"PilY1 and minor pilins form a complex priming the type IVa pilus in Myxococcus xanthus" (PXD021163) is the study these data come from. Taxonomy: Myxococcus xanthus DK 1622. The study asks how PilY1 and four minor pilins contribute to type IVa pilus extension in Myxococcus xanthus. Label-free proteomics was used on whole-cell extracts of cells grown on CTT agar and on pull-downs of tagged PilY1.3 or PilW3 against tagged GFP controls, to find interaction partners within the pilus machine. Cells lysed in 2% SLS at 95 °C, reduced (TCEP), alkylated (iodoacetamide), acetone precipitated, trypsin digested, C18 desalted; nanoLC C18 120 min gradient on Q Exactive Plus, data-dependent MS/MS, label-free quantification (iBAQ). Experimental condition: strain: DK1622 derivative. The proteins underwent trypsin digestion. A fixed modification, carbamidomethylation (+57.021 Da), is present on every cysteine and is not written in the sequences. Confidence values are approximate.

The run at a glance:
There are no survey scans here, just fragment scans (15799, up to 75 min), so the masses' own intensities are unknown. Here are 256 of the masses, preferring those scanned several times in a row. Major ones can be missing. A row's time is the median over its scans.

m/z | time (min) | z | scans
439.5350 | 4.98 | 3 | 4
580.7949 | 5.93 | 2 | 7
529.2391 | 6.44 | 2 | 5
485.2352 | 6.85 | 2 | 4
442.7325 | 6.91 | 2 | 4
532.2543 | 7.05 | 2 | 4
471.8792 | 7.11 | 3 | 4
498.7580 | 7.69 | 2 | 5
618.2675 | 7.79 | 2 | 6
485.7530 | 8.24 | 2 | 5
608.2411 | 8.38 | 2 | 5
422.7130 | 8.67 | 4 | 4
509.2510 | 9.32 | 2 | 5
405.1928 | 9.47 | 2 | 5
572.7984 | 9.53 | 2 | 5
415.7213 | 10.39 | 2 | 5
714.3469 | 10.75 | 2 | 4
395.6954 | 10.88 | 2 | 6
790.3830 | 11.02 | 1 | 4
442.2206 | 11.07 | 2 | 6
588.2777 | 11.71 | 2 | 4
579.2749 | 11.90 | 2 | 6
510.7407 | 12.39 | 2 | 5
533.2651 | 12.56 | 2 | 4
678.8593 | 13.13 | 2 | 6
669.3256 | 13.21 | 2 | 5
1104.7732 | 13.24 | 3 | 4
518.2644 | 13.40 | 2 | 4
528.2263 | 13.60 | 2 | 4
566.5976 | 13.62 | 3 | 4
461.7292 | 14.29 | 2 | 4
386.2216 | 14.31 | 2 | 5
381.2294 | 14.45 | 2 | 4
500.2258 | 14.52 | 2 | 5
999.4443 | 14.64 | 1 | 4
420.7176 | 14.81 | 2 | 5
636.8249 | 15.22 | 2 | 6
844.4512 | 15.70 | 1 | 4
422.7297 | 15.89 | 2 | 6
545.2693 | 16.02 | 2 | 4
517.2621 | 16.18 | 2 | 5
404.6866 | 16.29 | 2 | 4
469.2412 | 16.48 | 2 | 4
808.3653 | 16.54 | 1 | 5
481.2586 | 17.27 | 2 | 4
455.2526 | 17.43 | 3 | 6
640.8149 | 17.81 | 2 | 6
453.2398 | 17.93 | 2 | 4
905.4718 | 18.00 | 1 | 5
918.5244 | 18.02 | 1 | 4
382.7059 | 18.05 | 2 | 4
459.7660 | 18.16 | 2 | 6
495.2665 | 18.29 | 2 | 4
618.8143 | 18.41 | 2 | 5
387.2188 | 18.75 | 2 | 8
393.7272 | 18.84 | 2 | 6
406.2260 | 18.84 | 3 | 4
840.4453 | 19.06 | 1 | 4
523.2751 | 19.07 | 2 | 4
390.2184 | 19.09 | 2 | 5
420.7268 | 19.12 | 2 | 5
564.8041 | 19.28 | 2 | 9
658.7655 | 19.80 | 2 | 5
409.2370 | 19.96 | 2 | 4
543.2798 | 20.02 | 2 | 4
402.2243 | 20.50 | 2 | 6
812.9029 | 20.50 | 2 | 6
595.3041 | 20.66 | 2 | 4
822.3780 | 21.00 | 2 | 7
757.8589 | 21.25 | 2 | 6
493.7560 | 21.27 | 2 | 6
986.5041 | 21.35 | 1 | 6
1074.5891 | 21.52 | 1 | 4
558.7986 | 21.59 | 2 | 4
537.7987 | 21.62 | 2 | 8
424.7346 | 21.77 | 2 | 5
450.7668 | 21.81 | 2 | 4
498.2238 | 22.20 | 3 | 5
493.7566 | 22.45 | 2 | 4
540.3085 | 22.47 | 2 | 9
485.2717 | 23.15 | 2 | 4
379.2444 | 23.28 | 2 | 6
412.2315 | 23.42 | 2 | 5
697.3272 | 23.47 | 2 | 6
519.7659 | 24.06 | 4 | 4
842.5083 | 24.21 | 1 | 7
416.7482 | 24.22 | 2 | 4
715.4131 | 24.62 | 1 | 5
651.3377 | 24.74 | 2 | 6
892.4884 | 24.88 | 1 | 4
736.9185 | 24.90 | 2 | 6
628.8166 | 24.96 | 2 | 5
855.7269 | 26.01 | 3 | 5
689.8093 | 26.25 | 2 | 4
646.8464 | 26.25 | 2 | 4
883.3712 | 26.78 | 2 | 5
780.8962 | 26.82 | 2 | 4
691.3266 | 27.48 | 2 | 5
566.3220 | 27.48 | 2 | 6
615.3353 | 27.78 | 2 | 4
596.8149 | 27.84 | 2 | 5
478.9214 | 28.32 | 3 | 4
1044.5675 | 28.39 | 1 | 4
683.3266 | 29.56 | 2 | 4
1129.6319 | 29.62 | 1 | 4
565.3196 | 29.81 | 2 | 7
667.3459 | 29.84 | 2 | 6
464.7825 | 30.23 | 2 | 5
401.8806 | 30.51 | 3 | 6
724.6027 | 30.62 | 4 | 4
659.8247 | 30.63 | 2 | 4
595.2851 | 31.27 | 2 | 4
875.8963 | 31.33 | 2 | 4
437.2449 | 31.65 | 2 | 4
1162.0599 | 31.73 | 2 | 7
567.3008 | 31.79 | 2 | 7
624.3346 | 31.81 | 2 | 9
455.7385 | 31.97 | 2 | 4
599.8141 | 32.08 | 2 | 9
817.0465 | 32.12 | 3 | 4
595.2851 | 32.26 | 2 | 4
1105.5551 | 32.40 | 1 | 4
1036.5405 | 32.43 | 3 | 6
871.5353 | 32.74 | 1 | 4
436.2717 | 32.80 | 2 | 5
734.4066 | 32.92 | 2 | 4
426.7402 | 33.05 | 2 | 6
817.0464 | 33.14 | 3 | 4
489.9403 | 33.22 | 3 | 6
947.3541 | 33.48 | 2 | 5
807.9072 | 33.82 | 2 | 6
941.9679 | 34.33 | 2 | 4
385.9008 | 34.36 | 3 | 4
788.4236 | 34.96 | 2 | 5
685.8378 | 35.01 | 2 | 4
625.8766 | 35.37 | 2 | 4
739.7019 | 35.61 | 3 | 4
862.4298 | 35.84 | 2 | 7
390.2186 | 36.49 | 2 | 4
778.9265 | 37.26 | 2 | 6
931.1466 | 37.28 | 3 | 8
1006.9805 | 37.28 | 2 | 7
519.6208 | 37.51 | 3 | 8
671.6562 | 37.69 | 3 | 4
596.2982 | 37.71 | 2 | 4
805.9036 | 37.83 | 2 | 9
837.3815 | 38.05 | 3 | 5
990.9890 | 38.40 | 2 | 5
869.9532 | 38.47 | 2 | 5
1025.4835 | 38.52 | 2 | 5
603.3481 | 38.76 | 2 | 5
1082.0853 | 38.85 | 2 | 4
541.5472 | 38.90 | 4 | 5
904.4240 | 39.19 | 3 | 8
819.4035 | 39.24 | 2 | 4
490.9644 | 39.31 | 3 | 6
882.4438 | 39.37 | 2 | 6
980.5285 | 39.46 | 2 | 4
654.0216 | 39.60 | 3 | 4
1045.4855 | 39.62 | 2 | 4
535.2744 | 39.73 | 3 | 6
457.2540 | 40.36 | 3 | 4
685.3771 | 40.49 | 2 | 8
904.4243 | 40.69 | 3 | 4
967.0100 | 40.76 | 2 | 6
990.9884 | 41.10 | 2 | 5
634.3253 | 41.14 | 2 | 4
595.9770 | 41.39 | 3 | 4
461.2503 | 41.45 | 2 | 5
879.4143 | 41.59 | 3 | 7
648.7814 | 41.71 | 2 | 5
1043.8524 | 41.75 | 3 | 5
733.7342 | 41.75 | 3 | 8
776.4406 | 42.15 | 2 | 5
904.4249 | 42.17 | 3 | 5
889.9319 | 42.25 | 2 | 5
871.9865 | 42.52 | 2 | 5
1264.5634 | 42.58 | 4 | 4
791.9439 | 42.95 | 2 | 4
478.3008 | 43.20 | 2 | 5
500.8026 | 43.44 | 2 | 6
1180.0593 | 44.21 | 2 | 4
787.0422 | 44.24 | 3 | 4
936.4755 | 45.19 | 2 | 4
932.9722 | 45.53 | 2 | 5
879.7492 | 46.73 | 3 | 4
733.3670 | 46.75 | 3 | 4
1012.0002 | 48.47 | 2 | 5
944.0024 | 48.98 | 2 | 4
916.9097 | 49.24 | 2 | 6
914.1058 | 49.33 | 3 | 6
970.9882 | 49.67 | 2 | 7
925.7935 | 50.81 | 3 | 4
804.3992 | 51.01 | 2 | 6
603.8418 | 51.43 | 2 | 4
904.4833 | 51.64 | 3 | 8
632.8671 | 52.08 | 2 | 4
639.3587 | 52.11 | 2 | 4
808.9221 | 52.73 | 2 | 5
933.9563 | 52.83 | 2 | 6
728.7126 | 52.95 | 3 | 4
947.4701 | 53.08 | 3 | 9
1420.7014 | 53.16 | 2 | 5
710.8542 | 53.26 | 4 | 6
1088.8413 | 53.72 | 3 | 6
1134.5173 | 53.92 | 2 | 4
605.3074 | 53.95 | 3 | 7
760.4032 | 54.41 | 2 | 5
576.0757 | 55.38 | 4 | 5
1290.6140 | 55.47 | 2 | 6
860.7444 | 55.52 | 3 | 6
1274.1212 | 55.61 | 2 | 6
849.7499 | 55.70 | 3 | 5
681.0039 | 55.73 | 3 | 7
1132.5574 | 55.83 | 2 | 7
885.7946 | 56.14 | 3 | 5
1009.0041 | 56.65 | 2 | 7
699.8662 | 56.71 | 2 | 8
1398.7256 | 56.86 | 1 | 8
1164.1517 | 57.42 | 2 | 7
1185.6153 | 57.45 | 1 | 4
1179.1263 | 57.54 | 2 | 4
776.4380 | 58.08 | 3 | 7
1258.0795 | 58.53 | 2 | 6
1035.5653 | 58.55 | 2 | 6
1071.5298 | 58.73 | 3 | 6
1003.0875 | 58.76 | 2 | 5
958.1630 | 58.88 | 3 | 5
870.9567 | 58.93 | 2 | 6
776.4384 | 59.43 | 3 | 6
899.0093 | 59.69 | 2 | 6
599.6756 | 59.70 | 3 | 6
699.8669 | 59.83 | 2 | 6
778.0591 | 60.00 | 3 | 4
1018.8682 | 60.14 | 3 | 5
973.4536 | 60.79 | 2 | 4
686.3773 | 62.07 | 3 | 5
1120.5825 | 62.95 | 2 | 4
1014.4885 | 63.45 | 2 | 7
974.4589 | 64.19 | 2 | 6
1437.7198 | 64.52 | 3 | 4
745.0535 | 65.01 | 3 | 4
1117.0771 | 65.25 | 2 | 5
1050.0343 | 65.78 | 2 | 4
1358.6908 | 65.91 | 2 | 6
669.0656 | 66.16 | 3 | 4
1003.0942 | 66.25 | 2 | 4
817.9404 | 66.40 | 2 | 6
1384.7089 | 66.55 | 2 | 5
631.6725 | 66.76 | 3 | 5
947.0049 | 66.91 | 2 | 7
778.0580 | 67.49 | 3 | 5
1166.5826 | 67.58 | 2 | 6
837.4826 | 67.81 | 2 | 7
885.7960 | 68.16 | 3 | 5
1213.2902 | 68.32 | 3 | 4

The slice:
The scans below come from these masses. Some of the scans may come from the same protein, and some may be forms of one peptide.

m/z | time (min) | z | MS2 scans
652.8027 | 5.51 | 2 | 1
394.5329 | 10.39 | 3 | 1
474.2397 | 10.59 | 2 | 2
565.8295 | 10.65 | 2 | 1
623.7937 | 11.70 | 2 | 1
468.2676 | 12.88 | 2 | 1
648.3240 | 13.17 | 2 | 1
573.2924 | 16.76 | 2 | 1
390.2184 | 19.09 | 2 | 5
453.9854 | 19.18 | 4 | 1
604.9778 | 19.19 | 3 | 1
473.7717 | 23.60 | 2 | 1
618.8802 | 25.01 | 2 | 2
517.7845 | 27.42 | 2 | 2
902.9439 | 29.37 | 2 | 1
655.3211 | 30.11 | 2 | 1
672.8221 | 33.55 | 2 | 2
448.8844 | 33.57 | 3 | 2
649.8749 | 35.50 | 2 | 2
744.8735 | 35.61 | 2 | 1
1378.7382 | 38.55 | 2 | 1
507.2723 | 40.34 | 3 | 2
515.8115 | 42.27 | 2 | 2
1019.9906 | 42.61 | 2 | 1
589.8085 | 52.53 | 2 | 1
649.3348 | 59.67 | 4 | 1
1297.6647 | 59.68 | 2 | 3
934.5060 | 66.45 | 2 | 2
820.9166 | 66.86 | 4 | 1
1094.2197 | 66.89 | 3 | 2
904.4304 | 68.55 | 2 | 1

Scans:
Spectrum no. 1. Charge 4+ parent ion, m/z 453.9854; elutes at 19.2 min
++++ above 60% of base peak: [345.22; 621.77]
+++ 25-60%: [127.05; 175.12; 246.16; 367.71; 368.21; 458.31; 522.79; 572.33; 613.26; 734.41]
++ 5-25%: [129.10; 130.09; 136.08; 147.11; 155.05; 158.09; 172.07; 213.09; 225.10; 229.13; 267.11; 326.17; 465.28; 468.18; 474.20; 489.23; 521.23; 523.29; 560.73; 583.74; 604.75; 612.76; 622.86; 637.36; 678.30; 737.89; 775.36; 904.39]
Annotated peaks:
* 175.12 = y1 +R
* 246.16 = y2 +A
* 345.22 = y3 +V
* 458.31 = y4 +L
* 465.28 = y8++
* 522.79 = y9++ +D
* 572.33 = y10++ +V
* 737.89 = y13++ +ETT
* 468.18 = b4
* 621.77 = b11++
* 158.09 = y1-NH3
* 229.13 = y2-NH3
* 612.76 = b11-H2O++
* 613.26 = b11-NH3++
* 225.10 = internal SH
* 267.11 = internal HE
* 474.20 = internal DRSD
Top candidate: NSHETTVDRSDILVAR (0.99)

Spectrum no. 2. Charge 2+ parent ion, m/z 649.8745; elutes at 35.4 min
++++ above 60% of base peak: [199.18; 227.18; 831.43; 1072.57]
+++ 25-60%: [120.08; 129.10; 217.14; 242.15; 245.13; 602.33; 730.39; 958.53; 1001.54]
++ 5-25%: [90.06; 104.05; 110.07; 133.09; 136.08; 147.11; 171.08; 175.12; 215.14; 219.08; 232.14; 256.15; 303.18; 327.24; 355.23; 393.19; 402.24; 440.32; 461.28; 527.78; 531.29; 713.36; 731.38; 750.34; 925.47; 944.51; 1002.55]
Annotated peaks:
* 175.12 = y1 +R
* 232.14 = y2 +G
* 303.18 = y3 +A
* 402.24 = y4 +V
* 531.29 = y5 +E
* 602.33 = y6 +A
* 730.39 = y7 +Q
* 831.43 = y8 +T
* 944.51 = y9 +L
* 1001.54 = y10 +G
* 1072.57 = y11 +A
* 227.18 = b2 +LL
* 355.23 = b4 +AG
* 713.36 = y7-NH3
* 527.78 = y11-H2O++
* 199.18 = a2
* 327.24 = a4
* 215.14 = internal LT
* 242.15 = internal LAG
Top candidate: LLAGLTQAEVAGR (0.99)

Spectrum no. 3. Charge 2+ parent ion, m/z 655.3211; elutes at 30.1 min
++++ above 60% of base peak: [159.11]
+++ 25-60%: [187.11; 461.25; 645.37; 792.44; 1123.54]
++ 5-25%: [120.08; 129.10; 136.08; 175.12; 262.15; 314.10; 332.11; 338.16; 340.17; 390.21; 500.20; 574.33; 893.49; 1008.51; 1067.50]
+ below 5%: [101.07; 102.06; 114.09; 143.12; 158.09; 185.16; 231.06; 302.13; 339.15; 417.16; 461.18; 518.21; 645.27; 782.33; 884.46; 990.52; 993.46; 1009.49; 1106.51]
Annotated peaks:
* 175.12 = y1 +R
* 262.15 = y2 +S
* 390.21 = y3 +Q
* 461.25 = y4 +A
* 574.33 = y5 +I
* 645.37 = y6 +A
* 792.44 = y7 +F
* 893.49 = y8 +T
* 1008.51 = y9 +D
* 1123.54 = y10 +D
* 187.11 = b2 +SV
* 302.13 = b3 +D
* 417.16 = b4 +D
* 518.21 = b5 +T
* 158.09 = y1-NH3
* 1106.51 = y10-NH3
* 500.20 = b5-H2O
* 159.11 = a2
* 231.06 = internal DD
* 314.10 = internal DDT-H2O
* 332.11 = internal DDT
* 101.07 = Imm-Q
* 120.08 = Imm-F
Top candidate: SVDDTFAIAQSR (0.99)

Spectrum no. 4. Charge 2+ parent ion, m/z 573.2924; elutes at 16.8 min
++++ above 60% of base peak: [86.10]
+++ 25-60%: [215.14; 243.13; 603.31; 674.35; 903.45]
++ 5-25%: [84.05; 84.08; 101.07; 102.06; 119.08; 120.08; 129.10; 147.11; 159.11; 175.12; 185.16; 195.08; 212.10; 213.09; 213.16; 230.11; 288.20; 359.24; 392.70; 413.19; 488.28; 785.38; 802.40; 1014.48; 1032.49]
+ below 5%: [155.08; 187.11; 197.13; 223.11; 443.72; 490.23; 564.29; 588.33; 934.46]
Annotated peaks:
* 175.12 = y1 +R
* 288.20 = y2 +L
* 359.24 = y3 +A
* 488.28 = y4 +E
* 603.31 = y5 +D
* 674.35 = y6 +A
* 802.40 = y7 +Q
* 903.45 = y8 +T
* 1032.49 = y9 +E
* 243.13 = b2 +LE
* 785.38 = y7-NH3
* 392.70 = y7-H2O++
* 443.72 = y8-NH3++
* 1014.48 = y9-H2O
* 215.14 = a2
* 564.29 = p-H2O++
* 212.10 = internal TQ-H2O
* 230.11 = internal TQ
* 84.05 = Imm-E-H2O
* 86.10 = Imm-L/I
* 101.07 = Imm-Q
* 102.06 = Imm-E
Top candidate: LETQADEALR (0.99)

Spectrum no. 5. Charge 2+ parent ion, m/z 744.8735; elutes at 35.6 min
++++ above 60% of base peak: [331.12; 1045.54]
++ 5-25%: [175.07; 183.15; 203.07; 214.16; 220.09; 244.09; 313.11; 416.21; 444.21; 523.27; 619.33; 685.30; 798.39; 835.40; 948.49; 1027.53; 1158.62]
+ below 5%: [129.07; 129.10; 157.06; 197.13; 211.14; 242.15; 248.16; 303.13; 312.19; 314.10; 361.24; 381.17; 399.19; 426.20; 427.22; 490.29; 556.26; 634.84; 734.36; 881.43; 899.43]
Annotated peaks:
* 248.16 = y2 +TK
* 361.24 = y3 +L
* 490.29 = y4 +E
* 619.33 = y5 +E
* 734.36 = y6 +D
* 835.40 = y7 +T
* 948.49 = y8 +L
* 1045.54 = y9 +P
* 523.27 = y9++
* 1158.62 = y10 +L
* 203.07 = b2 +SD
* 331.12 = b3 +Q
* 444.21 = b4 +L
* 129.10 = y1-H2O
* 1027.53 = y9-H2O
* 634.84 = y11-H2O++
* 313.11 = b3-H2O
* 314.10 = b3-NH3
* 426.20 = b4-H2O
* 175.07 = a2
* 303.13 = a3
* 416.21 = a4
* 183.15 = internal LP-CO
* 211.14 = internal LP
* 214.16 = internal QL-CO
* 242.15 = internal QL
* 244.09 = internal DQ
* 312.19 = internal PLT
* 556.26 = internal PLTDE
* 685.30 = internal PLTDEE
Top candidate: SDQLPLTDEELTK (0.99)

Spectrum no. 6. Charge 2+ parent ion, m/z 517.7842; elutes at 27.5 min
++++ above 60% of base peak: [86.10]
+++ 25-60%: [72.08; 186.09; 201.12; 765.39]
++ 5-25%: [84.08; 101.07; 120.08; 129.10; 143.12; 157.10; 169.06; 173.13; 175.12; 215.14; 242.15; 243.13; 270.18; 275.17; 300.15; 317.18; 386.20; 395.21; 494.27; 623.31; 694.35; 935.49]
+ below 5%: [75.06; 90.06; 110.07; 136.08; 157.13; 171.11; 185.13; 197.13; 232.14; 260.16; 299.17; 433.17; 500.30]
Annotated peaks:
* 175.12 = y1 +R
* 232.14 = y2 +G
* 395.21 = y3 +Y
* 494.27 = y4 +V
* 623.31 = y5 +E
* 694.35 = y6 +A
* 765.39 = y7 +A
* 935.49 = y9 +GI
* 157.10 = b2 +VG
* 270.18 = b3 +I
* 129.10 = a2
* 143.12 = internal GI-CO
* 157.13 = internal IA-CO
* 171.11 = internal GI
* 185.13 = internal IA
* 242.15 = internal GIA
* 300.15 = internal AEV
* 72.08 = Imm-V
* 86.10 = Imm-L/I
* 136.08 = Imm-Y
Top candidate: VGIAAEVYGR (0.99)

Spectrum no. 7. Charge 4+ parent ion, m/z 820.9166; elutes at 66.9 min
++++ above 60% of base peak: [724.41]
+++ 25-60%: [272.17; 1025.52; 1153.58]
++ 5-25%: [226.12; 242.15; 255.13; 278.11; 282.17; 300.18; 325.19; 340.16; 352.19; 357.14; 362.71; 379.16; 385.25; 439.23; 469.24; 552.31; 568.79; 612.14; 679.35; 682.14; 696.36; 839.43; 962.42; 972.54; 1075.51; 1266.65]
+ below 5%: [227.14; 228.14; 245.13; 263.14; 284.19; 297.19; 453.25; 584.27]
Annotated peaks:
* 272.17 = y2 +PR
* 385.25 = y3 +L
* 724.41 = y6 +PNQ
* 362.71 = y6++
* 839.43 = y7 +D
* 1025.52 = y8 +W
* 1153.58 = y9 +Q
* 1266.65 = y10 +I
* 469.24 = b5
* 696.36 = b7 +NL
* 568.79 = y9-NH3++
* 679.35 = b7-NH3
* 226.12 = internal PQ
* 228.14 = internal QV
* 242.15 = internal IQ
* 245.13 = internal PF
* 278.11 = internal YN
* 325.19 = internal PQV
* 340.16 = internal PNQ
* 357.14 = internal PSGD
* 379.16 = internal TYN
* 439.23 = internal PQVN
* 453.25 = internal PNQL
* 552.31 = internal PQVNL
* 584.27 = internal PSGDVQ
Top candidate: GSPQVNLPFPSGDVQTYNIIQWDPNQLPR (0.90)

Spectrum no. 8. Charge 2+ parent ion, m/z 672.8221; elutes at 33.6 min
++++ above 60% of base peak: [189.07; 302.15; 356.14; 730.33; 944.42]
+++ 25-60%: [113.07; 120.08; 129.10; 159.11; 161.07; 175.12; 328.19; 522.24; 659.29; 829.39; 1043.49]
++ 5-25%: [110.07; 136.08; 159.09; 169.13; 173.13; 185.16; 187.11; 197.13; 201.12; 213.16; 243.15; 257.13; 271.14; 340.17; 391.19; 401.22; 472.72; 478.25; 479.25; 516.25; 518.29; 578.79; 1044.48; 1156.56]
Annotated peaks:
* 175.12 = y1 +R
* 391.19 = y3 +SE
* 522.24 = y4 +M
* 659.29 = y5 +H
* 730.33 = y6 +A
* 829.39 = y7 +V
* 944.42 = y8 +D
* 472.72 = y8++
* 1043.49 = y9 +V
* 1156.56 = y10 +L
* 578.79 = y10++
* 189.07 = b2 +GM
* 302.15 = b3 +L
* 401.22 = b4 +V
* 516.25 = b5 +D
* 161.07 = a2
* 185.16 = internal LV-CO
* 213.16 = internal LV
* 328.19 = internal LVD
* 356.14 = internal HMS
* 110.07 = Imm-H
Top candidate: GMLVDVAHMSER (0.99)

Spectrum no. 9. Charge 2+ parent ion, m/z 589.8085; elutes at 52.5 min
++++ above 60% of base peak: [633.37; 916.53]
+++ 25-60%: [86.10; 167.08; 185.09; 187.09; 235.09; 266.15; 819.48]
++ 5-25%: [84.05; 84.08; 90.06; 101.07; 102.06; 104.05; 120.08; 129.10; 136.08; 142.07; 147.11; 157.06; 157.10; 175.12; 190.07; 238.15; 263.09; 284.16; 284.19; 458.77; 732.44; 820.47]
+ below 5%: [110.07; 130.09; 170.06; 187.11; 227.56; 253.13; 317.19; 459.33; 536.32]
Annotated peaks:
* 175.12 = y1 +R
* 536.32 = y4 +TLF
* 633.37 = y5 +P
* 317.19 = y5++
* 732.44 = y6 +V
* 819.48 = y7 +S
* 916.53 = y8 +P
* 458.77 = y8++
* 263.09 = b2 +MM
* 235.09 = a2
* 157.10 = internal PS-CO
* 167.08 = internal PS-H2O
* 185.09 = internal PS
* 187.11 = internal SV
* 266.15 = internal PSV-H2O
* 284.16 = internal PSV
* 86.10 = Imm-L/I
* 104.05 = Imm-M
* 120.08 = Imm-F
Top candidate: MMPSVPTLFR (0.99)

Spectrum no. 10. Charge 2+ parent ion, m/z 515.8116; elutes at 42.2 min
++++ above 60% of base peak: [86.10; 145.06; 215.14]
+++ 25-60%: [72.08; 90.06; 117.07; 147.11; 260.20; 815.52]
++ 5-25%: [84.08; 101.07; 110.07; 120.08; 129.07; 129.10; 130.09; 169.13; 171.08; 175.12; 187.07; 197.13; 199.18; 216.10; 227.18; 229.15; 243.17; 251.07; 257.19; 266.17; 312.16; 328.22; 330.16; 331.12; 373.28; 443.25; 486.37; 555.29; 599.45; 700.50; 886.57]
Annotated peaks:
* 147.11 = y1 +K
* 260.20 = y2 +I
* 373.28 = y3 +I
* 486.37 = y4 +L
* 599.45 = y5 +L
* 700.50 = y6 +T
* 815.52 = y7 +D
* 886.57 = y8 +A
* 145.06 = b2 +SG
* 216.10 = b3 +A
* 331.12 = b4 +D
* 129.10 = y1-H2O
* 130.09 = y1-NH3
* 243.17 = y2-NH3
* 117.07 = a2
* 101.07 = internal GA-CO
* 129.07 = internal GA
* 187.07 = internal AD
* 197.13 = internal TL-H2O
* 199.18 = internal LL-CO
* 215.14 = internal TL
* 227.18 = internal LL
* 312.16 = internal DTL-H2O
* 328.22 = internal TLL
* 330.16 = internal DTL
* 443.25 = internal DTLL
* 84.08 = Imm-K-NH3
* 86.10 = Imm-L/I
Top candidate: SGADTLLIIK (0.99)

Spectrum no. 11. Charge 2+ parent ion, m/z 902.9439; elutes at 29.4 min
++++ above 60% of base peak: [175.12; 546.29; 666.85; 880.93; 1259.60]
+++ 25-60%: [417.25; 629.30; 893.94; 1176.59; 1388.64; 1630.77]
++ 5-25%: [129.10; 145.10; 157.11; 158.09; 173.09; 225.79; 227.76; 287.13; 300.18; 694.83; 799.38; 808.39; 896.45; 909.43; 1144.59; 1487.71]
Annotated peaks:
* 175.12 = y1 +R
* 417.25 = y3 +IE
* 546.29 = y4 +E
* 808.39 = y6 +FD
* 909.43 = y7 +T
* 1176.59 = y10 +PAV
* 666.85 = y11++ +R
* 173.09 = b2 +TA
* 629.30 = b6
* 896.45 = b9 +PAV
* 1259.60 = b12 +TFD
* 1388.64 = b13 +E
* 694.83 = b13++
* 1630.77 = b15 +IE
* 157.11 = y1-H2O
* 158.09 = y1-NH3
* 287.13 = y2-NH3
* 1487.71 = y13-NH3
* 145.10 = a2
* 893.94 = p-H2O++
Top candidate: TAQGDRPAVTFDEIER (0.99)

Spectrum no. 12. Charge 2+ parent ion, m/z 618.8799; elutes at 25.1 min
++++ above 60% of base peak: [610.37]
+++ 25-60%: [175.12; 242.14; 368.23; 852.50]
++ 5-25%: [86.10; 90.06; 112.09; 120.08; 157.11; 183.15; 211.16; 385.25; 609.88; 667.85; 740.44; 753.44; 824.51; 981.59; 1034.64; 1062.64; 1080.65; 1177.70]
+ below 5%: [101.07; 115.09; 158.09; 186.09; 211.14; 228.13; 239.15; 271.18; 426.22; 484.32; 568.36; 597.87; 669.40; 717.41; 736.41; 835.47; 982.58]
Annotated peaks:
* 175.12 = y1 +R
* 385.25 = y3 +PL
* 484.32 = y4 +V
* 669.40 = y6 +GQ
* 740.44 = y7 +A
* 981.59 = y9 +QL
* 1080.65 = y10 +V
* 568.36 = b5
* 753.44 = b7 +GQ
* 852.50 = b8 +V
* 1062.64 = b10 +PL
* 157.11 = y1-H2O
* 158.09 = y1-NH3
* 271.18 = y2-NH3
* 368.23 = y3-NH3
* 239.15 = b2-NH3
* 736.41 = b7-NH3
* 835.47 = b8-NH3
* 824.51 = a8
* 1034.64 = a10
* 609.88 = p-H2O++
* 610.37 = p-NH3++
* 183.15 = internal PL-CO
* 186.09 = internal GQ
* 211.14 = internal PL
* 228.13 = internal VQ
* 86.10 = Imm-L/I
* 101.07 = Imm-Q
* 112.09 = Imm-R-NH3
Top candidate: RVQLAGQVPLR (0.99)

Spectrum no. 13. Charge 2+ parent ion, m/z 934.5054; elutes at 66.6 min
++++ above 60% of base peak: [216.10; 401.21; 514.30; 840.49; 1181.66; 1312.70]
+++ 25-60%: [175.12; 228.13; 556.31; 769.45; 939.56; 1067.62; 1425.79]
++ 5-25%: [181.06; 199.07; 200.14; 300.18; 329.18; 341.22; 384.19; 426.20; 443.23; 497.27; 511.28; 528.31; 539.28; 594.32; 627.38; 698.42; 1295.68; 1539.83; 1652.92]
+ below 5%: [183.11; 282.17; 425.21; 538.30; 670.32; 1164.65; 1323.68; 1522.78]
Annotated peaks:
* 175.12 = y1 +R
* 401.21 = y3 +PE
* 514.30 = y4 +L
* 627.38 = y5 +I
* 698.42 = y6 +A
* 769.45 = y7 +A
* 840.49 = y8 +A
* 939.56 = y9 +V
* 1067.62 = y10 +Q
* 1181.66 = y11 +N
* 1312.70 = y12 +M
* 1425.79 = y13 +L
* 1539.83 = y14 +N
* 1652.92 = y15 +L
* 216.10 = b2 +SQ
* 329.18 = b3 +L
* 443.23 = b4 +N
* 556.31 = b5 +L
* 384.19 = y3-NH3
* 497.27 = y4-NH3
* 1295.68 = y12-NH3
* 199.07 = b2-NH3
* 425.21 = b4-H2O
* 426.20 = b4-NH3
* 538.30 = b5-H2O
* 539.28 = b5-NH3
* 670.32 = b6-NH3
* 528.31 = a5
* 200.14 = internal LN-CO
* 228.13 = internal LN
* 341.22 = internal LNL
Top candidate: SQLNLMNQVAAAILPER (0.99)

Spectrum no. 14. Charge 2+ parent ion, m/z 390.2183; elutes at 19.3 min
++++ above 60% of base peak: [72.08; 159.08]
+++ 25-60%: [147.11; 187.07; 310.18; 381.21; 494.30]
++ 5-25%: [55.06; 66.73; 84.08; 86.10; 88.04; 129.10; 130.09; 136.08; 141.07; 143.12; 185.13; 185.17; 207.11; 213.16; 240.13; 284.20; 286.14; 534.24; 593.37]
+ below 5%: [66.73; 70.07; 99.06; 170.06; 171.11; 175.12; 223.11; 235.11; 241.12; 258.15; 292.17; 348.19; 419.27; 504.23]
Annotated peaks:
* 147.11 = y1 +K
* 310.18 = y2 +Y
* 381.21 = y3 +A
* 494.30 = y4 +L
* 593.37 = y5 +V
* 187.07 = b2 +DA
* 286.14 = b3 +V
* 129.10 = y1-H2O
* 130.09 = y1-NH3
* 292.17 = y2-H2O
* 88.04 = a1
* 159.08 = a2
* 258.15 = a3
* 143.12 = internal AV-CO
* 171.11 = internal AV
* 185.13 = internal LA
* 185.17 = internal VL-CO
* 207.11 = internal AY-CO
* 213.16 = internal VL
* 235.11 = internal AY
* 284.20 = internal AVL
* 348.19 = internal LAY
* 72.08 = Imm-V
* 84.08 = Imm-K-NH3
* 86.10 = Imm-L/I
* 136.08 = Imm-Y
Top candidate: DAVLAYK (0.99)

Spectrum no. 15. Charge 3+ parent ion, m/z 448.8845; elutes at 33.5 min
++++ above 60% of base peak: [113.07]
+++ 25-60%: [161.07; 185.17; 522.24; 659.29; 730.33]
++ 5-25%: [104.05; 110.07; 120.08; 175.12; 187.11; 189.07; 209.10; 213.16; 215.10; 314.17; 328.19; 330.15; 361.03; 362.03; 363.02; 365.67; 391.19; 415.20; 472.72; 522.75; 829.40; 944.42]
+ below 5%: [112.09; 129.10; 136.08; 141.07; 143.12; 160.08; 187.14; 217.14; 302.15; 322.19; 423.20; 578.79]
Same neutral mass as scan 8, in a different charge state and at about the same time. Recurring here: that scan's y3, y4, y5, y6, y7, y8, y8++ and y10++.
Annotated peaks:
* 175.12 = y1 +R
* 391.19 = y3 +SE
* 522.24 = y4 +M
* 659.29 = y5 +H
* 330.15 = y5++
* 730.33 = y6 +A
* 365.67 = y6++
* 829.40 = y7 +V
* 415.20 = y7++
* 944.42 = y8 +D
* 472.72 = y8++
* 578.79 = y10++ +LV
* 189.07 = b2 +GM
* 302.15 = b3 +L
* 161.07 = a2
* 185.17 = internal LV-CO
* 187.11 = internal VD-CO
* 209.10 = internal AH
* 213.16 = internal LV
* 215.10 = internal VD
* 314.17 = internal VDV
* 328.19 = internal LVD
* 423.20 = internal DVAH
* 104.05 = Imm-M
* 110.07 = Imm-H
* 112.09 = Imm-R-NH3
Top candidate: GMLVDVAHMSER (0.99)

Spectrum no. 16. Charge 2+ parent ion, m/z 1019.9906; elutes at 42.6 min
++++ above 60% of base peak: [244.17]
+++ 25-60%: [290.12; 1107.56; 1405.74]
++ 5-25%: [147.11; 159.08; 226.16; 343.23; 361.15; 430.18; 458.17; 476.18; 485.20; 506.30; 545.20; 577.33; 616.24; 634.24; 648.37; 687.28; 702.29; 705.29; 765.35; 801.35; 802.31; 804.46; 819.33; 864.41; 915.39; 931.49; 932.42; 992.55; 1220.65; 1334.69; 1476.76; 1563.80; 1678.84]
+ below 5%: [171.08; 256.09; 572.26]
Annotated peaks:
* 147.11 = y1 +K
* 244.17 = y2 +P
* 343.23 = y3 +V
* 506.30 = y4 +Y
* 577.33 = y5 +A
* 648.37 = y6 +A
* 804.46 = y8 +GV
* 992.55 = y10 +TS
* 1107.56 = y11 +D
* 1220.65 = y12 +I
* 1334.69 = y13 +N
* 1405.74 = y14 +A
* 1476.76 = y15 +A
* 1563.80 = y16 +S
* 1678.84 = y17 +D
* 159.08 = b2 +TG
* 290.12 = b3 +M
* 361.15 = b4 +A
* 476.18 = b5 +D
* 634.24 = b7 +SA
* 705.29 = b8 +A
* 819.33 = b9 +N
* 932.42 = b10 +I
* 226.16 = y2-H2O
* 458.17 = b5-H2O
* 545.20 = b6-H2O
* 616.24 = b7-H2O
* 687.28 = b8-H2O
* 802.31 = b9-NH3
* 915.39 = b10-NH3
Top candidate: TGMADSAANIDTSGVAAYVPK (0.99)

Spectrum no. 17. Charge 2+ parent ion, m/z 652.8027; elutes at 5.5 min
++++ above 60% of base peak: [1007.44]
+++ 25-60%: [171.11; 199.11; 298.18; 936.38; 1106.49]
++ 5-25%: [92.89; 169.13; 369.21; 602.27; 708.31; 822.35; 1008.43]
Annotated peaks:
* 708.31 = y6
* 822.35 = y7 +N
* 936.38 = y8 +N
* 1007.44 = y9 +A
* 1106.49 = y10 +V
* 602.27 = y11++ +P
* 199.11 = b2 +TP
* 298.18 = b3 +V
* 369.21 = b4 +A
* 171.11 = a2
Top candidate: TPVANNCQGSTR (0.99)

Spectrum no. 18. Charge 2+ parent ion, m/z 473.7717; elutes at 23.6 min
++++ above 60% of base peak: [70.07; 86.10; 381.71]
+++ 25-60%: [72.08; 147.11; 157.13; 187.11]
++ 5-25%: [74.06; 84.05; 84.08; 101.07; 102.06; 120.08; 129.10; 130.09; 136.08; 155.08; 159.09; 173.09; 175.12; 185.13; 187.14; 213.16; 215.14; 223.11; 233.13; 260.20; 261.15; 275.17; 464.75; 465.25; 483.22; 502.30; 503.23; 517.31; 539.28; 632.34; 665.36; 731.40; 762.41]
Annotated peaks:
* 147.11 = y1 +K
* 260.20 = y2 +I
* 502.30 = y4 +QN
* 665.36 = y5 +Y
* 762.41 = y6 +P
* 381.71 = y6++
* 185.13 = b2 +AL
* 129.10 = y1-H2O
* 130.09 = y1-NH3
* 157.13 = a2
* 503.23 = internal PYQN
* 70.07 = Imm-P
* 84.05 = Imm-Q-NH3
* 84.08 = Imm-K-NH3
* 86.10 = Imm-L/I
* 101.07 = Imm-Q
* 136.08 = Imm-Y
Top candidate: ALPYQNIK (0.99)

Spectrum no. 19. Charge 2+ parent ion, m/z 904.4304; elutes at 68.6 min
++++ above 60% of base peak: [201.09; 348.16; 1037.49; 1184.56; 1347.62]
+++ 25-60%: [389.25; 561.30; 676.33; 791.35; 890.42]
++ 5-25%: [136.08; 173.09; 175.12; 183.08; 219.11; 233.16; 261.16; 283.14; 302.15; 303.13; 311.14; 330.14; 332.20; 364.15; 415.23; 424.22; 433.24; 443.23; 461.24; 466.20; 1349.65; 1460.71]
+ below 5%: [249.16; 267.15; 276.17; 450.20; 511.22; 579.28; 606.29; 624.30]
Annotated peaks:
* 175.12 = y1 +R
* 276.17 = y2 +T
* 389.25 = y3 +I
* 561.30 = y5 +GD
* 676.33 = y6 +D
* 791.35 = y7 +D
* 890.42 = y8 +V
* 1037.49 = y9 +F
* 1184.56 = y10 +F
* 1347.62 = y11 +Y
* 1460.71 = y12 +L
* 201.09 = b2 +EA
* 348.16 = b3 +F
* 461.24 = b4 +L
* 624.30 = b5 +Y
* 183.08 = b2-H2O
* 330.14 = b3-H2O
* 443.23 = b4-H2O
* 606.29 = b5-H2O
* 173.09 = a2
* 433.24 = a4
* 219.11 = internal AF
* 233.16 = internal FL-CO
* 261.16 = internal FL
* 283.14 = internal YF-CO
* 311.14 = internal YF
* 332.20 = internal AFL
* 424.22 = internal FLY
* 136.08 = Imm-Y
Top candidate: EAFLYFFVDDGDITR (0.99)

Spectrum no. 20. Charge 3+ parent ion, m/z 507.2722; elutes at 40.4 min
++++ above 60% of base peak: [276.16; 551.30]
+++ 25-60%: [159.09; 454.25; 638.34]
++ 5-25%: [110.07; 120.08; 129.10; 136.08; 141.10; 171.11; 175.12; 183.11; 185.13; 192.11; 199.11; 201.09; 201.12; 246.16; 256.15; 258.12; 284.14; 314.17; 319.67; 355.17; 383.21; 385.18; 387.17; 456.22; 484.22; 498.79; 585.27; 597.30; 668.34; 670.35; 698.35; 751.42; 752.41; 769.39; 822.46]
Annotated peaks:
* 175.12 = y1 +R
* 246.16 = y2 +A
* 383.21 = y3 +H
* 192.11 = y3++
* 454.25 = y4 +A
* 551.30 = y5 +P
* 276.16 = y5++
* 638.34 = y6 +S
* 319.67 = y6++
* 751.42 = y7 +L
* 822.46 = y8 +A
* 199.11 = b2 +TP
* 385.18 = b3 +W
* 456.22 = b4 +A
* 585.27 = b5 +E
* 698.35 = b6 +I
* 769.39 = b7 +A
* 171.11 = a2
* 670.35 = a6
* 183.11 = internal LS-H2O
* 185.13 = internal IA
* 201.09 = internal AE
* 201.12 = internal LS
* 256.15 = internal PW-CO
* 258.12 = internal WA
* 284.14 = internal PW
* 314.17 = internal AEI
* 355.17 = internal PWA
* 387.17 = internal WAE
* 484.22 = internal PWAE
* 597.30 = internal PWAEI
* 668.34 = internal PWAEIA
* 110.07 = Imm-H
* 159.09 = Imm-W
Top candidate: TPWAEIALSPAHAR (0.98)

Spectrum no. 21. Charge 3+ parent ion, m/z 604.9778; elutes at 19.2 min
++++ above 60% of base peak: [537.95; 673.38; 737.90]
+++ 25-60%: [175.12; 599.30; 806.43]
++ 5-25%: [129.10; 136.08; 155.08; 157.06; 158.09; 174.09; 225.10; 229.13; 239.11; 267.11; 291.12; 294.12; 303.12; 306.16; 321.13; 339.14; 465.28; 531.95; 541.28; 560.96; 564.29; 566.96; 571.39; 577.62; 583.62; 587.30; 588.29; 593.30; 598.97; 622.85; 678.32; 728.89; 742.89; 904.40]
Same neutral mass as scan 1, in a different charge state and at about the same time. Shared peaks include scan 1's y1, y8++ and y13++.
Annotated peaks:
* 175.12 = y1 +R
* 571.39 = y5
* 465.28 = y8++ +RSD
* 622.85 = y11++ +TVD
* 673.38 = y12++ +T
* 737.90 = y13++ +E
* 806.43 = y14++ +H
* 537.95 = y14+++
* 566.96 = y15+++ +S
* 339.14 = b3 +NSH
* 678.32 = b12++
* 158.09 = y1-NH3
* 229.13 = y2-NH3
* 728.89 = y13-H2O++
* 321.13 = b3-H2O
* 174.09 = a2
* 598.97 = p-H2O+++
* 599.30 = p-NH3+++
* 225.10 = internal SH
* 239.11 = internal HE-CO
* 267.11 = internal HE
Top candidate: NSHETTVDRSDILVAR (0.99)

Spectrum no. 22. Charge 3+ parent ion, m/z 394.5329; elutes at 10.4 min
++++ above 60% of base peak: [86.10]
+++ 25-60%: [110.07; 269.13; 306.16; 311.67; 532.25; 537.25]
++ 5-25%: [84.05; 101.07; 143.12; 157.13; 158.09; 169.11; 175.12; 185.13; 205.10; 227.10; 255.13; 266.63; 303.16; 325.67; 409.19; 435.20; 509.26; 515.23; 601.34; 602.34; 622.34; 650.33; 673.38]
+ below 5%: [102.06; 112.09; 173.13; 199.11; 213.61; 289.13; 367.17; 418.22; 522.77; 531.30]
Annotated peaks:
* 175.12 = y1 +R
* 306.16 = y2 +M
* 435.20 = y3 +E
* 532.25 = y4 +P
* 266.63 = y4++
* 522.77 = y8++
* 409.19 = b3 +HRD
* 205.10 = b3++
* 537.25 = b4 +Q
* 269.13 = b4++
* 650.33 = b5 +L
* 325.67 = b5++
* 158.09 = y1-NH3
* 289.13 = y2-NH3
* 515.23 = y4-NH3
* 509.26 = a4
* 622.34 = a5
* 199.11 = internal PE-CO
* 227.10 = internal PE
* 84.05 = Imm-E-H2O
* 86.10 = Imm-L/I
* 101.07 = Imm-Q
* 102.06 = Imm-E
* 110.07 = Imm-H
* 112.09 = Imm-R-NH3
Top candidate: HRDQLPEMR (0.99)

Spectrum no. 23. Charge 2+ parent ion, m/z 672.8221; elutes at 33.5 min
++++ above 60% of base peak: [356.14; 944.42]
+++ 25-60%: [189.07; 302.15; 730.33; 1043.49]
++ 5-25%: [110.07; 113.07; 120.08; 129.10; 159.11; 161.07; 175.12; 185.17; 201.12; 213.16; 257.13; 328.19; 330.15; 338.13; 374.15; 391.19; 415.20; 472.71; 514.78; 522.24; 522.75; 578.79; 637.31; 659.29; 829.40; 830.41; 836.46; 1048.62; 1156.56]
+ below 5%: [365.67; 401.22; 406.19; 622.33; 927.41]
Same precursor as scan 8 and at about the same time. Recurring here: that scan's y3, y5, y6, y7, y8, y8++, y9 and y10++.
Annotated peaks:
* 175.12 = y1 +R
* 391.19 = y3 +SE
* 659.29 = y5 +HM
* 730.33 = y6 +A
* 365.67 = y6++
* 829.40 = y7 +V
* 415.20 = y7++
* 944.42 = y8 +D
* 472.71 = y8++
* 1043.49 = y9 +V
* 578.79 = y10++ +L
* 189.07 = b2 +GM
* 302.15 = b3 +L
* 401.22 = b4 +V
* 161.07 = a2
* 185.17 = internal LV-CO
* 213.16 = internal LV
* 328.19 = internal LVD
* 338.13 = internal HMS-H2O
* 356.14 = internal HMS
* 110.07 = Imm-H
Top candidate: GMLVDVAHMSER (0.99)

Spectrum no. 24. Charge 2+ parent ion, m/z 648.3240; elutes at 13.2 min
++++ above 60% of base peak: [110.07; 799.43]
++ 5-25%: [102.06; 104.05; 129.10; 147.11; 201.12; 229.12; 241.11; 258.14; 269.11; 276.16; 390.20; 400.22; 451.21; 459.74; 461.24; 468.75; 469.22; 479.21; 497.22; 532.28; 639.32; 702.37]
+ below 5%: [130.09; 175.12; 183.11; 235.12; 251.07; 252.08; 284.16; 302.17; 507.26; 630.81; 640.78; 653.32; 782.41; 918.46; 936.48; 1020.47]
Annotated peaks:
* 147.11 = y1 +K
* 276.16 = y2 +E
* 390.20 = y3 +N
* 461.24 = y4 +A
* 532.28 = y5 +A
* 702.37 = y7 +GL
* 799.43 = y8 +P
* 400.22 = y8++
* 936.48 = y9 +H
* 468.75 = y9++
* 229.12 = b2 +EV
* 497.22 = b4 +MH
* 1020.47 = b10
* 129.10 = y1-H2O
* 130.09 = y1-NH3
* 258.14 = y2-H2O
* 782.41 = y8-NH3
* 918.46 = y9-H2O
* 459.74 = y9-H2O++
* 479.21 = b4-H2O
* 102.06 = a1
* 201.12 = a2
* 469.22 = a4
* 639.32 = p-H2O++
* 235.12 = internal HP
* 241.11 = internal MH-CO
* 269.11 = internal MH
* 104.05 = Imm-M
* 110.07 = Imm-H
Top candidate: EVMHPGLAANEK (0.99)

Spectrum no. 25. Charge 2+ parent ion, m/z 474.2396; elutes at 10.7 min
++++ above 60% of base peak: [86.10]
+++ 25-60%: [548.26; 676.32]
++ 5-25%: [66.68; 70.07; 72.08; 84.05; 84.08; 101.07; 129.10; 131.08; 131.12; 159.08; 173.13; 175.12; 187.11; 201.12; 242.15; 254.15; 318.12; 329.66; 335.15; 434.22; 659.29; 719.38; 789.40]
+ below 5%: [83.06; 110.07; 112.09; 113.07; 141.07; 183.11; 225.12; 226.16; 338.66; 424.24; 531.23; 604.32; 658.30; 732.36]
Annotated peaks:
* 175.12 = y1 +R
* 335.15 = y2 +C
* 434.22 = y3 +V
* 548.26 = y4 +N
* 676.32 = y5 +Q
* 338.66 = y5++
* 789.40 = y6 +L
* 159.08 = b2 +AS
* 318.12 = y2-NH3
* 531.23 = y4-NH3
* 659.29 = y5-NH3
* 141.07 = b2-H2O
* 254.15 = b3-H2O
* 131.08 = a2
* 173.13 = internal SL-CO
* 183.11 = internal SL-H2O
* 201.12 = internal SL
* 242.15 = internal LQ
* 72.08 = Imm-V
* 84.05 = Imm-Q-NH3
* 86.10 = Imm-L/I
* 101.07 = Imm-Q
* 112.09 = Imm-R-NH3
Top candidate: ASLQNVCR (0.99)

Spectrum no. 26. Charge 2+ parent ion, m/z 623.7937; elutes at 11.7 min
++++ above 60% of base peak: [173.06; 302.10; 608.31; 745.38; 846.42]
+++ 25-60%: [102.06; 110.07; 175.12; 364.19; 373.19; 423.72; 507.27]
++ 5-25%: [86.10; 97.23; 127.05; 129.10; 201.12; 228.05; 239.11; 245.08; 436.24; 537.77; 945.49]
Annotated peaks:
* 175.12 = y1 +R
* 436.24 = y3 +FN
* 507.27 = y4 +A
* 608.31 = y5 +T
* 745.38 = y6 +H
* 373.19 = y6++
* 846.42 = y7 +T
* 423.72 = y7++
* 945.49 = y8 +V
* 537.77 = y9++ +E
* 173.06 = b2 +GD
* 302.10 = b3 +E
* 364.19 = y6-H2O++
* 201.12 = internal VT
* 239.11 = internal TH
* 245.08 = internal DE
* 102.06 = Imm-E
* 110.07 = Imm-H
Top candidate: GDEVTHTAFNR (0.99)

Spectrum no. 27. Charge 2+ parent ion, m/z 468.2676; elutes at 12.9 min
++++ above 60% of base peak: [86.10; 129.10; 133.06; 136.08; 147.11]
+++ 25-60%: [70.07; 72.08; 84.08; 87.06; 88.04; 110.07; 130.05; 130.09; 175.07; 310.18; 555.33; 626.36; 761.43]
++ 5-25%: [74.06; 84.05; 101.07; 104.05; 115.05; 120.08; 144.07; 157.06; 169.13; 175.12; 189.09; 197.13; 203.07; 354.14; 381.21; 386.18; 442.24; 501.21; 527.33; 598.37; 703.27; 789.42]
Against scan 14, this peptide measures about 156.10 Da heavier. Recurring here: that scan's y1, y2 and y3. Moved by the same mass: scan 14's b3 to 442.24 (b4 here).
Annotated peaks:
* 147.11 = y1 +K
* 310.18 = y2 +Y
* 381.21 = y3 +A
* 442.24 = b4
* 555.33 = b5 +L
* 626.36 = b6 +A
* 789.42 = b7 +Y
* 129.10 = y1-H2O
* 130.09 = y1-NH3
* 527.33 = a5
* 598.37 = a6
* 761.43 = a7
* 72.08 = Imm-V
* 84.08 = Imm-K-NH3
* 86.10 = Imm-L/I
* 88.04 = Imm-D
* 136.08 = Imm-Y
Top candidate: RDAVLAYK (0.99)

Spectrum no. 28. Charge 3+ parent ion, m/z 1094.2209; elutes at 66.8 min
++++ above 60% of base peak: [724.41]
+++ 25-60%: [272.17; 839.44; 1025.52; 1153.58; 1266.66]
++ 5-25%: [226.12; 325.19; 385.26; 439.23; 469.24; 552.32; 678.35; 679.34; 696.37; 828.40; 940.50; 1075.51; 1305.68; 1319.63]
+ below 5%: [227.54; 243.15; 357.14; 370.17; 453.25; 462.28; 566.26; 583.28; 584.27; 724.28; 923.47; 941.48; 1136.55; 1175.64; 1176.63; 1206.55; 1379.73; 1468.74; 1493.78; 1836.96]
The same neutral mass as scan 7, at another charge and at about the same time. Shared peaks include scan 7's b7, y2, y3, y6, y7, y8, y9 and y10.
Annotated peaks:
* 272.17 = y2 +PR
* 385.26 = y3 +L
* 724.41 = y6 +PNQ
* 839.44 = y7 +D
* 1025.52 = y8 +W
* 1153.58 = y9 +Q
* 1266.66 = y10 +I
* 1379.73 = y11 +I
* 1493.78 = y12 +N
* 370.17 = b4
* 469.24 = b5 +V
* 583.28 = b6 +N
* 696.37 = b7 +L
* 940.50 = b9 +PF
* 1136.55 = y9-NH3
* 566.26 = b6-NH3
* 678.35 = b7-H2O
* 679.34 = b7-NH3
* 923.47 = b9-NH3
* 226.12 = internal PQ
* 325.19 = internal PQV
* 357.14 = internal PSGD
* 439.23 = internal PQVN
* 552.32 = internal PQVNL
* 584.27 = internal PSGDVQ
Top candidate: GSPQVNLPFPSGDVQTYNIIQWDPNQLPR (0.99)

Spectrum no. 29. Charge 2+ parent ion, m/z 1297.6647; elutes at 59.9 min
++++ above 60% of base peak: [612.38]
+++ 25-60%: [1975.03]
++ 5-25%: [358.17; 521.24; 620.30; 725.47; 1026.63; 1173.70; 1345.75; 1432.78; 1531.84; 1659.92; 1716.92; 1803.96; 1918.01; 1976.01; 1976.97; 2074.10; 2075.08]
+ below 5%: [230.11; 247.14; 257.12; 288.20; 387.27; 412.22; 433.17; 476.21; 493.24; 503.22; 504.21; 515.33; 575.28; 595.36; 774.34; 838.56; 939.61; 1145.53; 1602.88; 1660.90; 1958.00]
Annotated peaks:
* 288.20 = y2 +LR
* 387.27 = y3 +V
* 515.33 = y5 +GA
* 612.38 = y6 +P
* 725.47 = y7 +I
* 838.56 = y8 +L
* 1026.63 = y10 +ST
* 1173.70 = y11 +F
* 1345.75 = y13 +GD
* 1432.78 = y14 +S
* 1531.84 = y15 +V
* 1602.88 = y16 +A
* 1659.92 = y17 +G
* 1716.92 = y18 +G
* 1803.96 = y19 +S
* 1918.01 = y20 +N
* 1975.03 = y21 +G
* 2074.10 = y22 +V
* 230.11 = b3 +TGA
* 358.17 = b4 +Q
* 521.24 = b5 +Y
* 620.30 = b6 +V
* 595.36 = y6-NH3
* 1958.00 = y21-NH3
* 503.22 = b5-H2O
* 504.21 = b5-NH3
* 774.34 = b8-NH3
* 1145.53 = b13-NH3
* 493.24 = a5
* 257.12 = internal GAQ
Top candidate: TGAQYVGNSGGAVSGDFSTLIPGAVLR (0.99)

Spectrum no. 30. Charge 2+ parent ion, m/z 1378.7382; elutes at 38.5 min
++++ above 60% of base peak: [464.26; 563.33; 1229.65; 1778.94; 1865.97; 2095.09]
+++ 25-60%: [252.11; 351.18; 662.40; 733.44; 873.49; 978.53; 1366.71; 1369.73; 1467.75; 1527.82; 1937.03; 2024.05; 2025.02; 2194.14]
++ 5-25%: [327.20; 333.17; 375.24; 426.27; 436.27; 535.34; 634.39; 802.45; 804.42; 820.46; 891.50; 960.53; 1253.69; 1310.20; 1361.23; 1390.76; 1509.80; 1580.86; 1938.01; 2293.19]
Annotated peaks:
* 375.24 = y3 +LSR
* 804.42 = y7
* 1229.65 = y11
* 1366.71 = y12 +H
* 1467.75 = y13 +T
* 1580.86 = y14 +L
* 1778.94 = y16 +PT
* 1865.97 = y17 +S
* 1937.03 = y18 +A
* 2024.05 = y19 +S
* 2095.09 = y20 +A
* 2194.14 = y21 +V
* 2293.19 = y22 +V
* 1310.20 = y25++ +NVL
* 252.11 = b2 +HN
* 351.18 = b3 +V
* 464.26 = b4 +L
* 563.33 = b5 +V
* 662.40 = b6 +V
* 733.44 = b7 +A
* 820.46 = b8 +S
* 891.50 = b9 +A
* 978.53 = b10 +S
* 1390.76 = b14
* 1527.82 = b15 +H
* 333.17 = b3-H2O
* 802.45 = b8-H2O
* 873.49 = b9-H2O
* 960.53 = b10-H2O
* 1509.80 = b15-H2O
* 436.27 = a4
* 1369.73 = p-H2O++
* 327.20 = internal NVL
* 426.27 = internal NVLV
Top candidate: HNVLVVASASPTLTHPSQLTAQELSR (0.99)

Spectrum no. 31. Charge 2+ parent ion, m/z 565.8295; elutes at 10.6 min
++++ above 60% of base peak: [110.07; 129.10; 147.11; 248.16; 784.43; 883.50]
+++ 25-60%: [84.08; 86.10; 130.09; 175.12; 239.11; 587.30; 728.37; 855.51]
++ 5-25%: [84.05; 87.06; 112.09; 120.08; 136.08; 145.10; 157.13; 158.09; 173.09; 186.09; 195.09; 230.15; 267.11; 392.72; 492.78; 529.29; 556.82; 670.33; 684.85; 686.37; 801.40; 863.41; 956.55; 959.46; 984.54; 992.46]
Annotated peaks:
* 147.11 = y1 +K
* 248.16 = y2 +T
* 784.43 = b8
* 392.72 = b8++
* 883.50 = b9 +V
* 984.54 = b10 +T
* 492.78 = b10++
* 129.10 = y1-H2O
* 130.09 = y1-NH3
* 230.15 = y2-H2O
* 157.13 = a2
* 855.51 = a9
* 956.55 = a10
* 556.82 = p-H2O++
* 84.05 = Imm-E-H2O
* 84.08 = Imm-K-NH3
* 86.10 = Imm-L/I
* 112.09 = Imm-R-NH3
Top candidate: ALRGEVTGVTK (0.90)

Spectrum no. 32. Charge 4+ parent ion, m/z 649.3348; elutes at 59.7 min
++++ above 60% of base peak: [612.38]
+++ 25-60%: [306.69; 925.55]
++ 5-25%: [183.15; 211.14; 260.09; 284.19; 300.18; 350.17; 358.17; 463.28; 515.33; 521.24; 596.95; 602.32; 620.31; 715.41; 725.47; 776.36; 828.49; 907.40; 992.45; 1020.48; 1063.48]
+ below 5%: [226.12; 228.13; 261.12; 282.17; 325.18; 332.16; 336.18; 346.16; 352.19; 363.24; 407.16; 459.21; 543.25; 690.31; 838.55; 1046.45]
Same neutral mass as scan 29, at another charge and at about the same time. Shared peaks include scan 29's b4, b5, b6, y5, y6, y7 and y8.
Annotated peaks:
* 515.33 = y5
* 612.38 = y6 +P
* 306.69 = y6++
* 725.47 = y7 +I
* 363.24 = y7++
* 838.55 = y8 +L
* 358.17 = b4
* 521.24 = b5 +Y
* 620.31 = b6 +V
* 992.45 = b11
* 1063.48 = b12 +A
* 1046.45 = b12-NH3
* 183.15 = internal IP-CO
* 211.14 = internal IP
* 226.12 = internal PGA
* 228.13 = internal GAV
* 260.09 = internal SGD
* 325.18 = internal PGAV
* 407.16 = internal SGDF
Top candidate: TGAQYVGNSGGAVSGDFSTLIPGAVLR (0.90)
Probably mixed in: KVSSMQDMIPLLEQVAR (3+, m/z 649.01): y6 715.41, b7 776.36, y7 828.49, b8 907.40, y8 925.55, b9 1020.48

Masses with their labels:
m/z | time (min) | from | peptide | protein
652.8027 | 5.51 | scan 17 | TPVANNCQGSTR | Peptidase, M19 family (Q1D698)
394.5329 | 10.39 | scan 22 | HRDQLPEMR | DNA-binding protein (Q1CWW2)
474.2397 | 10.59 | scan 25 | ASLQNVCR | Uncharacterized protein (Q1D0K0)
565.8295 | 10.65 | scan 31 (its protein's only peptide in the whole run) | ALRGEVTGVTK | rpsZ (rests on one peptide)
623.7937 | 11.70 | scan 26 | GDEVTHTAFNR | Phosphate transport regulator (Q1DA21)
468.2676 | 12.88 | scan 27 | RDAVLAYK | Uncharacterized protein (Q1D0K0)
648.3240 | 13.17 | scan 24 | EVMHPGLAANEK | Peptidase, M19 family (Q1D698)
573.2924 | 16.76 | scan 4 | LETQADEALR | Phosphate transport regulator (Q1DA21)
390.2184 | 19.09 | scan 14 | DAVLAYK | Uncharacterized protein (Q1D0K0)
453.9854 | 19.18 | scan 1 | NSHETTVDRSDILVAR | Uncharacterized protein (Q1D0K0)
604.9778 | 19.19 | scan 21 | NSHETTVDRSDILVAR | Uncharacterized protein (Q1D0K0)
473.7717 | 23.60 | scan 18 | ALPYQNIK | Peptidase, M19 family (Q1D698)
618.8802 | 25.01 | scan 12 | RVQLAGQVPLR | Uncharacterized protein (Q1D0K0)
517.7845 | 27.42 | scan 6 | VGIAAEVYGR | DNA-binding protein (Q1CWW2)
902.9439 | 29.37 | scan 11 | TAQGDRPAVTFDEIER | Adventurous gliding motility protein CglE (Q1D2U9)
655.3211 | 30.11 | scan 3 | SVDDTFAIAQSR | Peptidase, M19 family (Q1D698)
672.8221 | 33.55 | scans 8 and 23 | GMLVDVAHMSER | Peptidase, M19 family (Q1D698)
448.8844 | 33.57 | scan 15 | GMLVDVAHMSER | Peptidase, M19 family (Q1D698)
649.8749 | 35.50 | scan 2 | LLAGLTQAEVAGR | DNA-binding protein (Q1CWW2)
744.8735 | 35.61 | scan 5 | SDQLPLTDEELTK | Uncharacterized protein (Q1D0K0)
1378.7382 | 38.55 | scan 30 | HNVLVVASASPTLTHPSQLTAQELSR | Uncharacterized protein (Q1D0K0)
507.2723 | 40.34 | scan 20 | TPWAEIALSPAHAR | Peptidase, M19 family (Q1D698)
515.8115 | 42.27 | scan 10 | SGADTLLIIK | Phosphate transport regulator (Q1DA21)
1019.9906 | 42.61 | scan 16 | TGMADSAANIDTSGVAAYVPK | Peptidase, M19 family (Q1D698)
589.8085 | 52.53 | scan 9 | MMPSVPTLFR | DNA-binding protein (Q1CWW2)
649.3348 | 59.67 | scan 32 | TGAQYVGNSGGAVSGDFSTLIPGAVLR | Adventurous gliding motility protein CglE (Q1D2U9)
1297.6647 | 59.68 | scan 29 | TGAQYVGNSGGAVSGDFSTLIPGAVLR | Adventurous gliding motility protein CglE (Q1D2U9)
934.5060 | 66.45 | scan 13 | SQLNLMNQVAAAILPER | DNA-binding protein (Q1CWW2)
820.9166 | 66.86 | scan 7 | GSPQVNLPFPSGDVQTYNIIQWDPNQLPR | Uncharacterized protein (Q1D0K0)
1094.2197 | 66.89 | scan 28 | GSPQVNLPFPSGDVQTYNIIQWDPNQLPR | Uncharacterized protein (Q1D0K0)
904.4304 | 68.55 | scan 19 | EAFLYFFVDDGDITR | Uncharacterized protein (Q1D0K0)

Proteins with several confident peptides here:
- Scans 1, 5, 7, 12, 14, 19, 21, 25, 27, 28 and 30: 9 peptides of Uncharacterized protein (MXAN_5685, Q1D0K0). These scans cover residues 25-53, 58-70, 143-157, 171-186, 190-200, 205-230, 241-248 and 255-262 of its 275 residues.
- Scans 2, 6, 9, 13 and 22: 5 peptides of DNA-binding protein (MXAN_6998, Q1CWW2). These scans cover residues 61-83, 89-98, 130-138 and 150-166 of its 166 residues.
- Scans 3, 8, 15, 16, 17, 18, 20, 23 and 24: 7 peptides of Peptidase, M19 family (MXAN_3638, Q1D698). These scans cover residues 197-204, 227-240, 353-376, 390-401, 433-444 and 558-578 of its 640 residues.
- Scans 4, 10 and 26: 3 peptides of Phosphate transport regulator (MXAN_2281, Q1DA21). These scans cover residues 54-64, 151-160 and 169-178 of its 208 residues.
- Scans 11, 29 and 32: 2 peptides of Adventurous gliding motility protein CglE (MXAN_4866, Q1D2U9). These scans cover residues 26-41 and 98-124 of its 209 residues.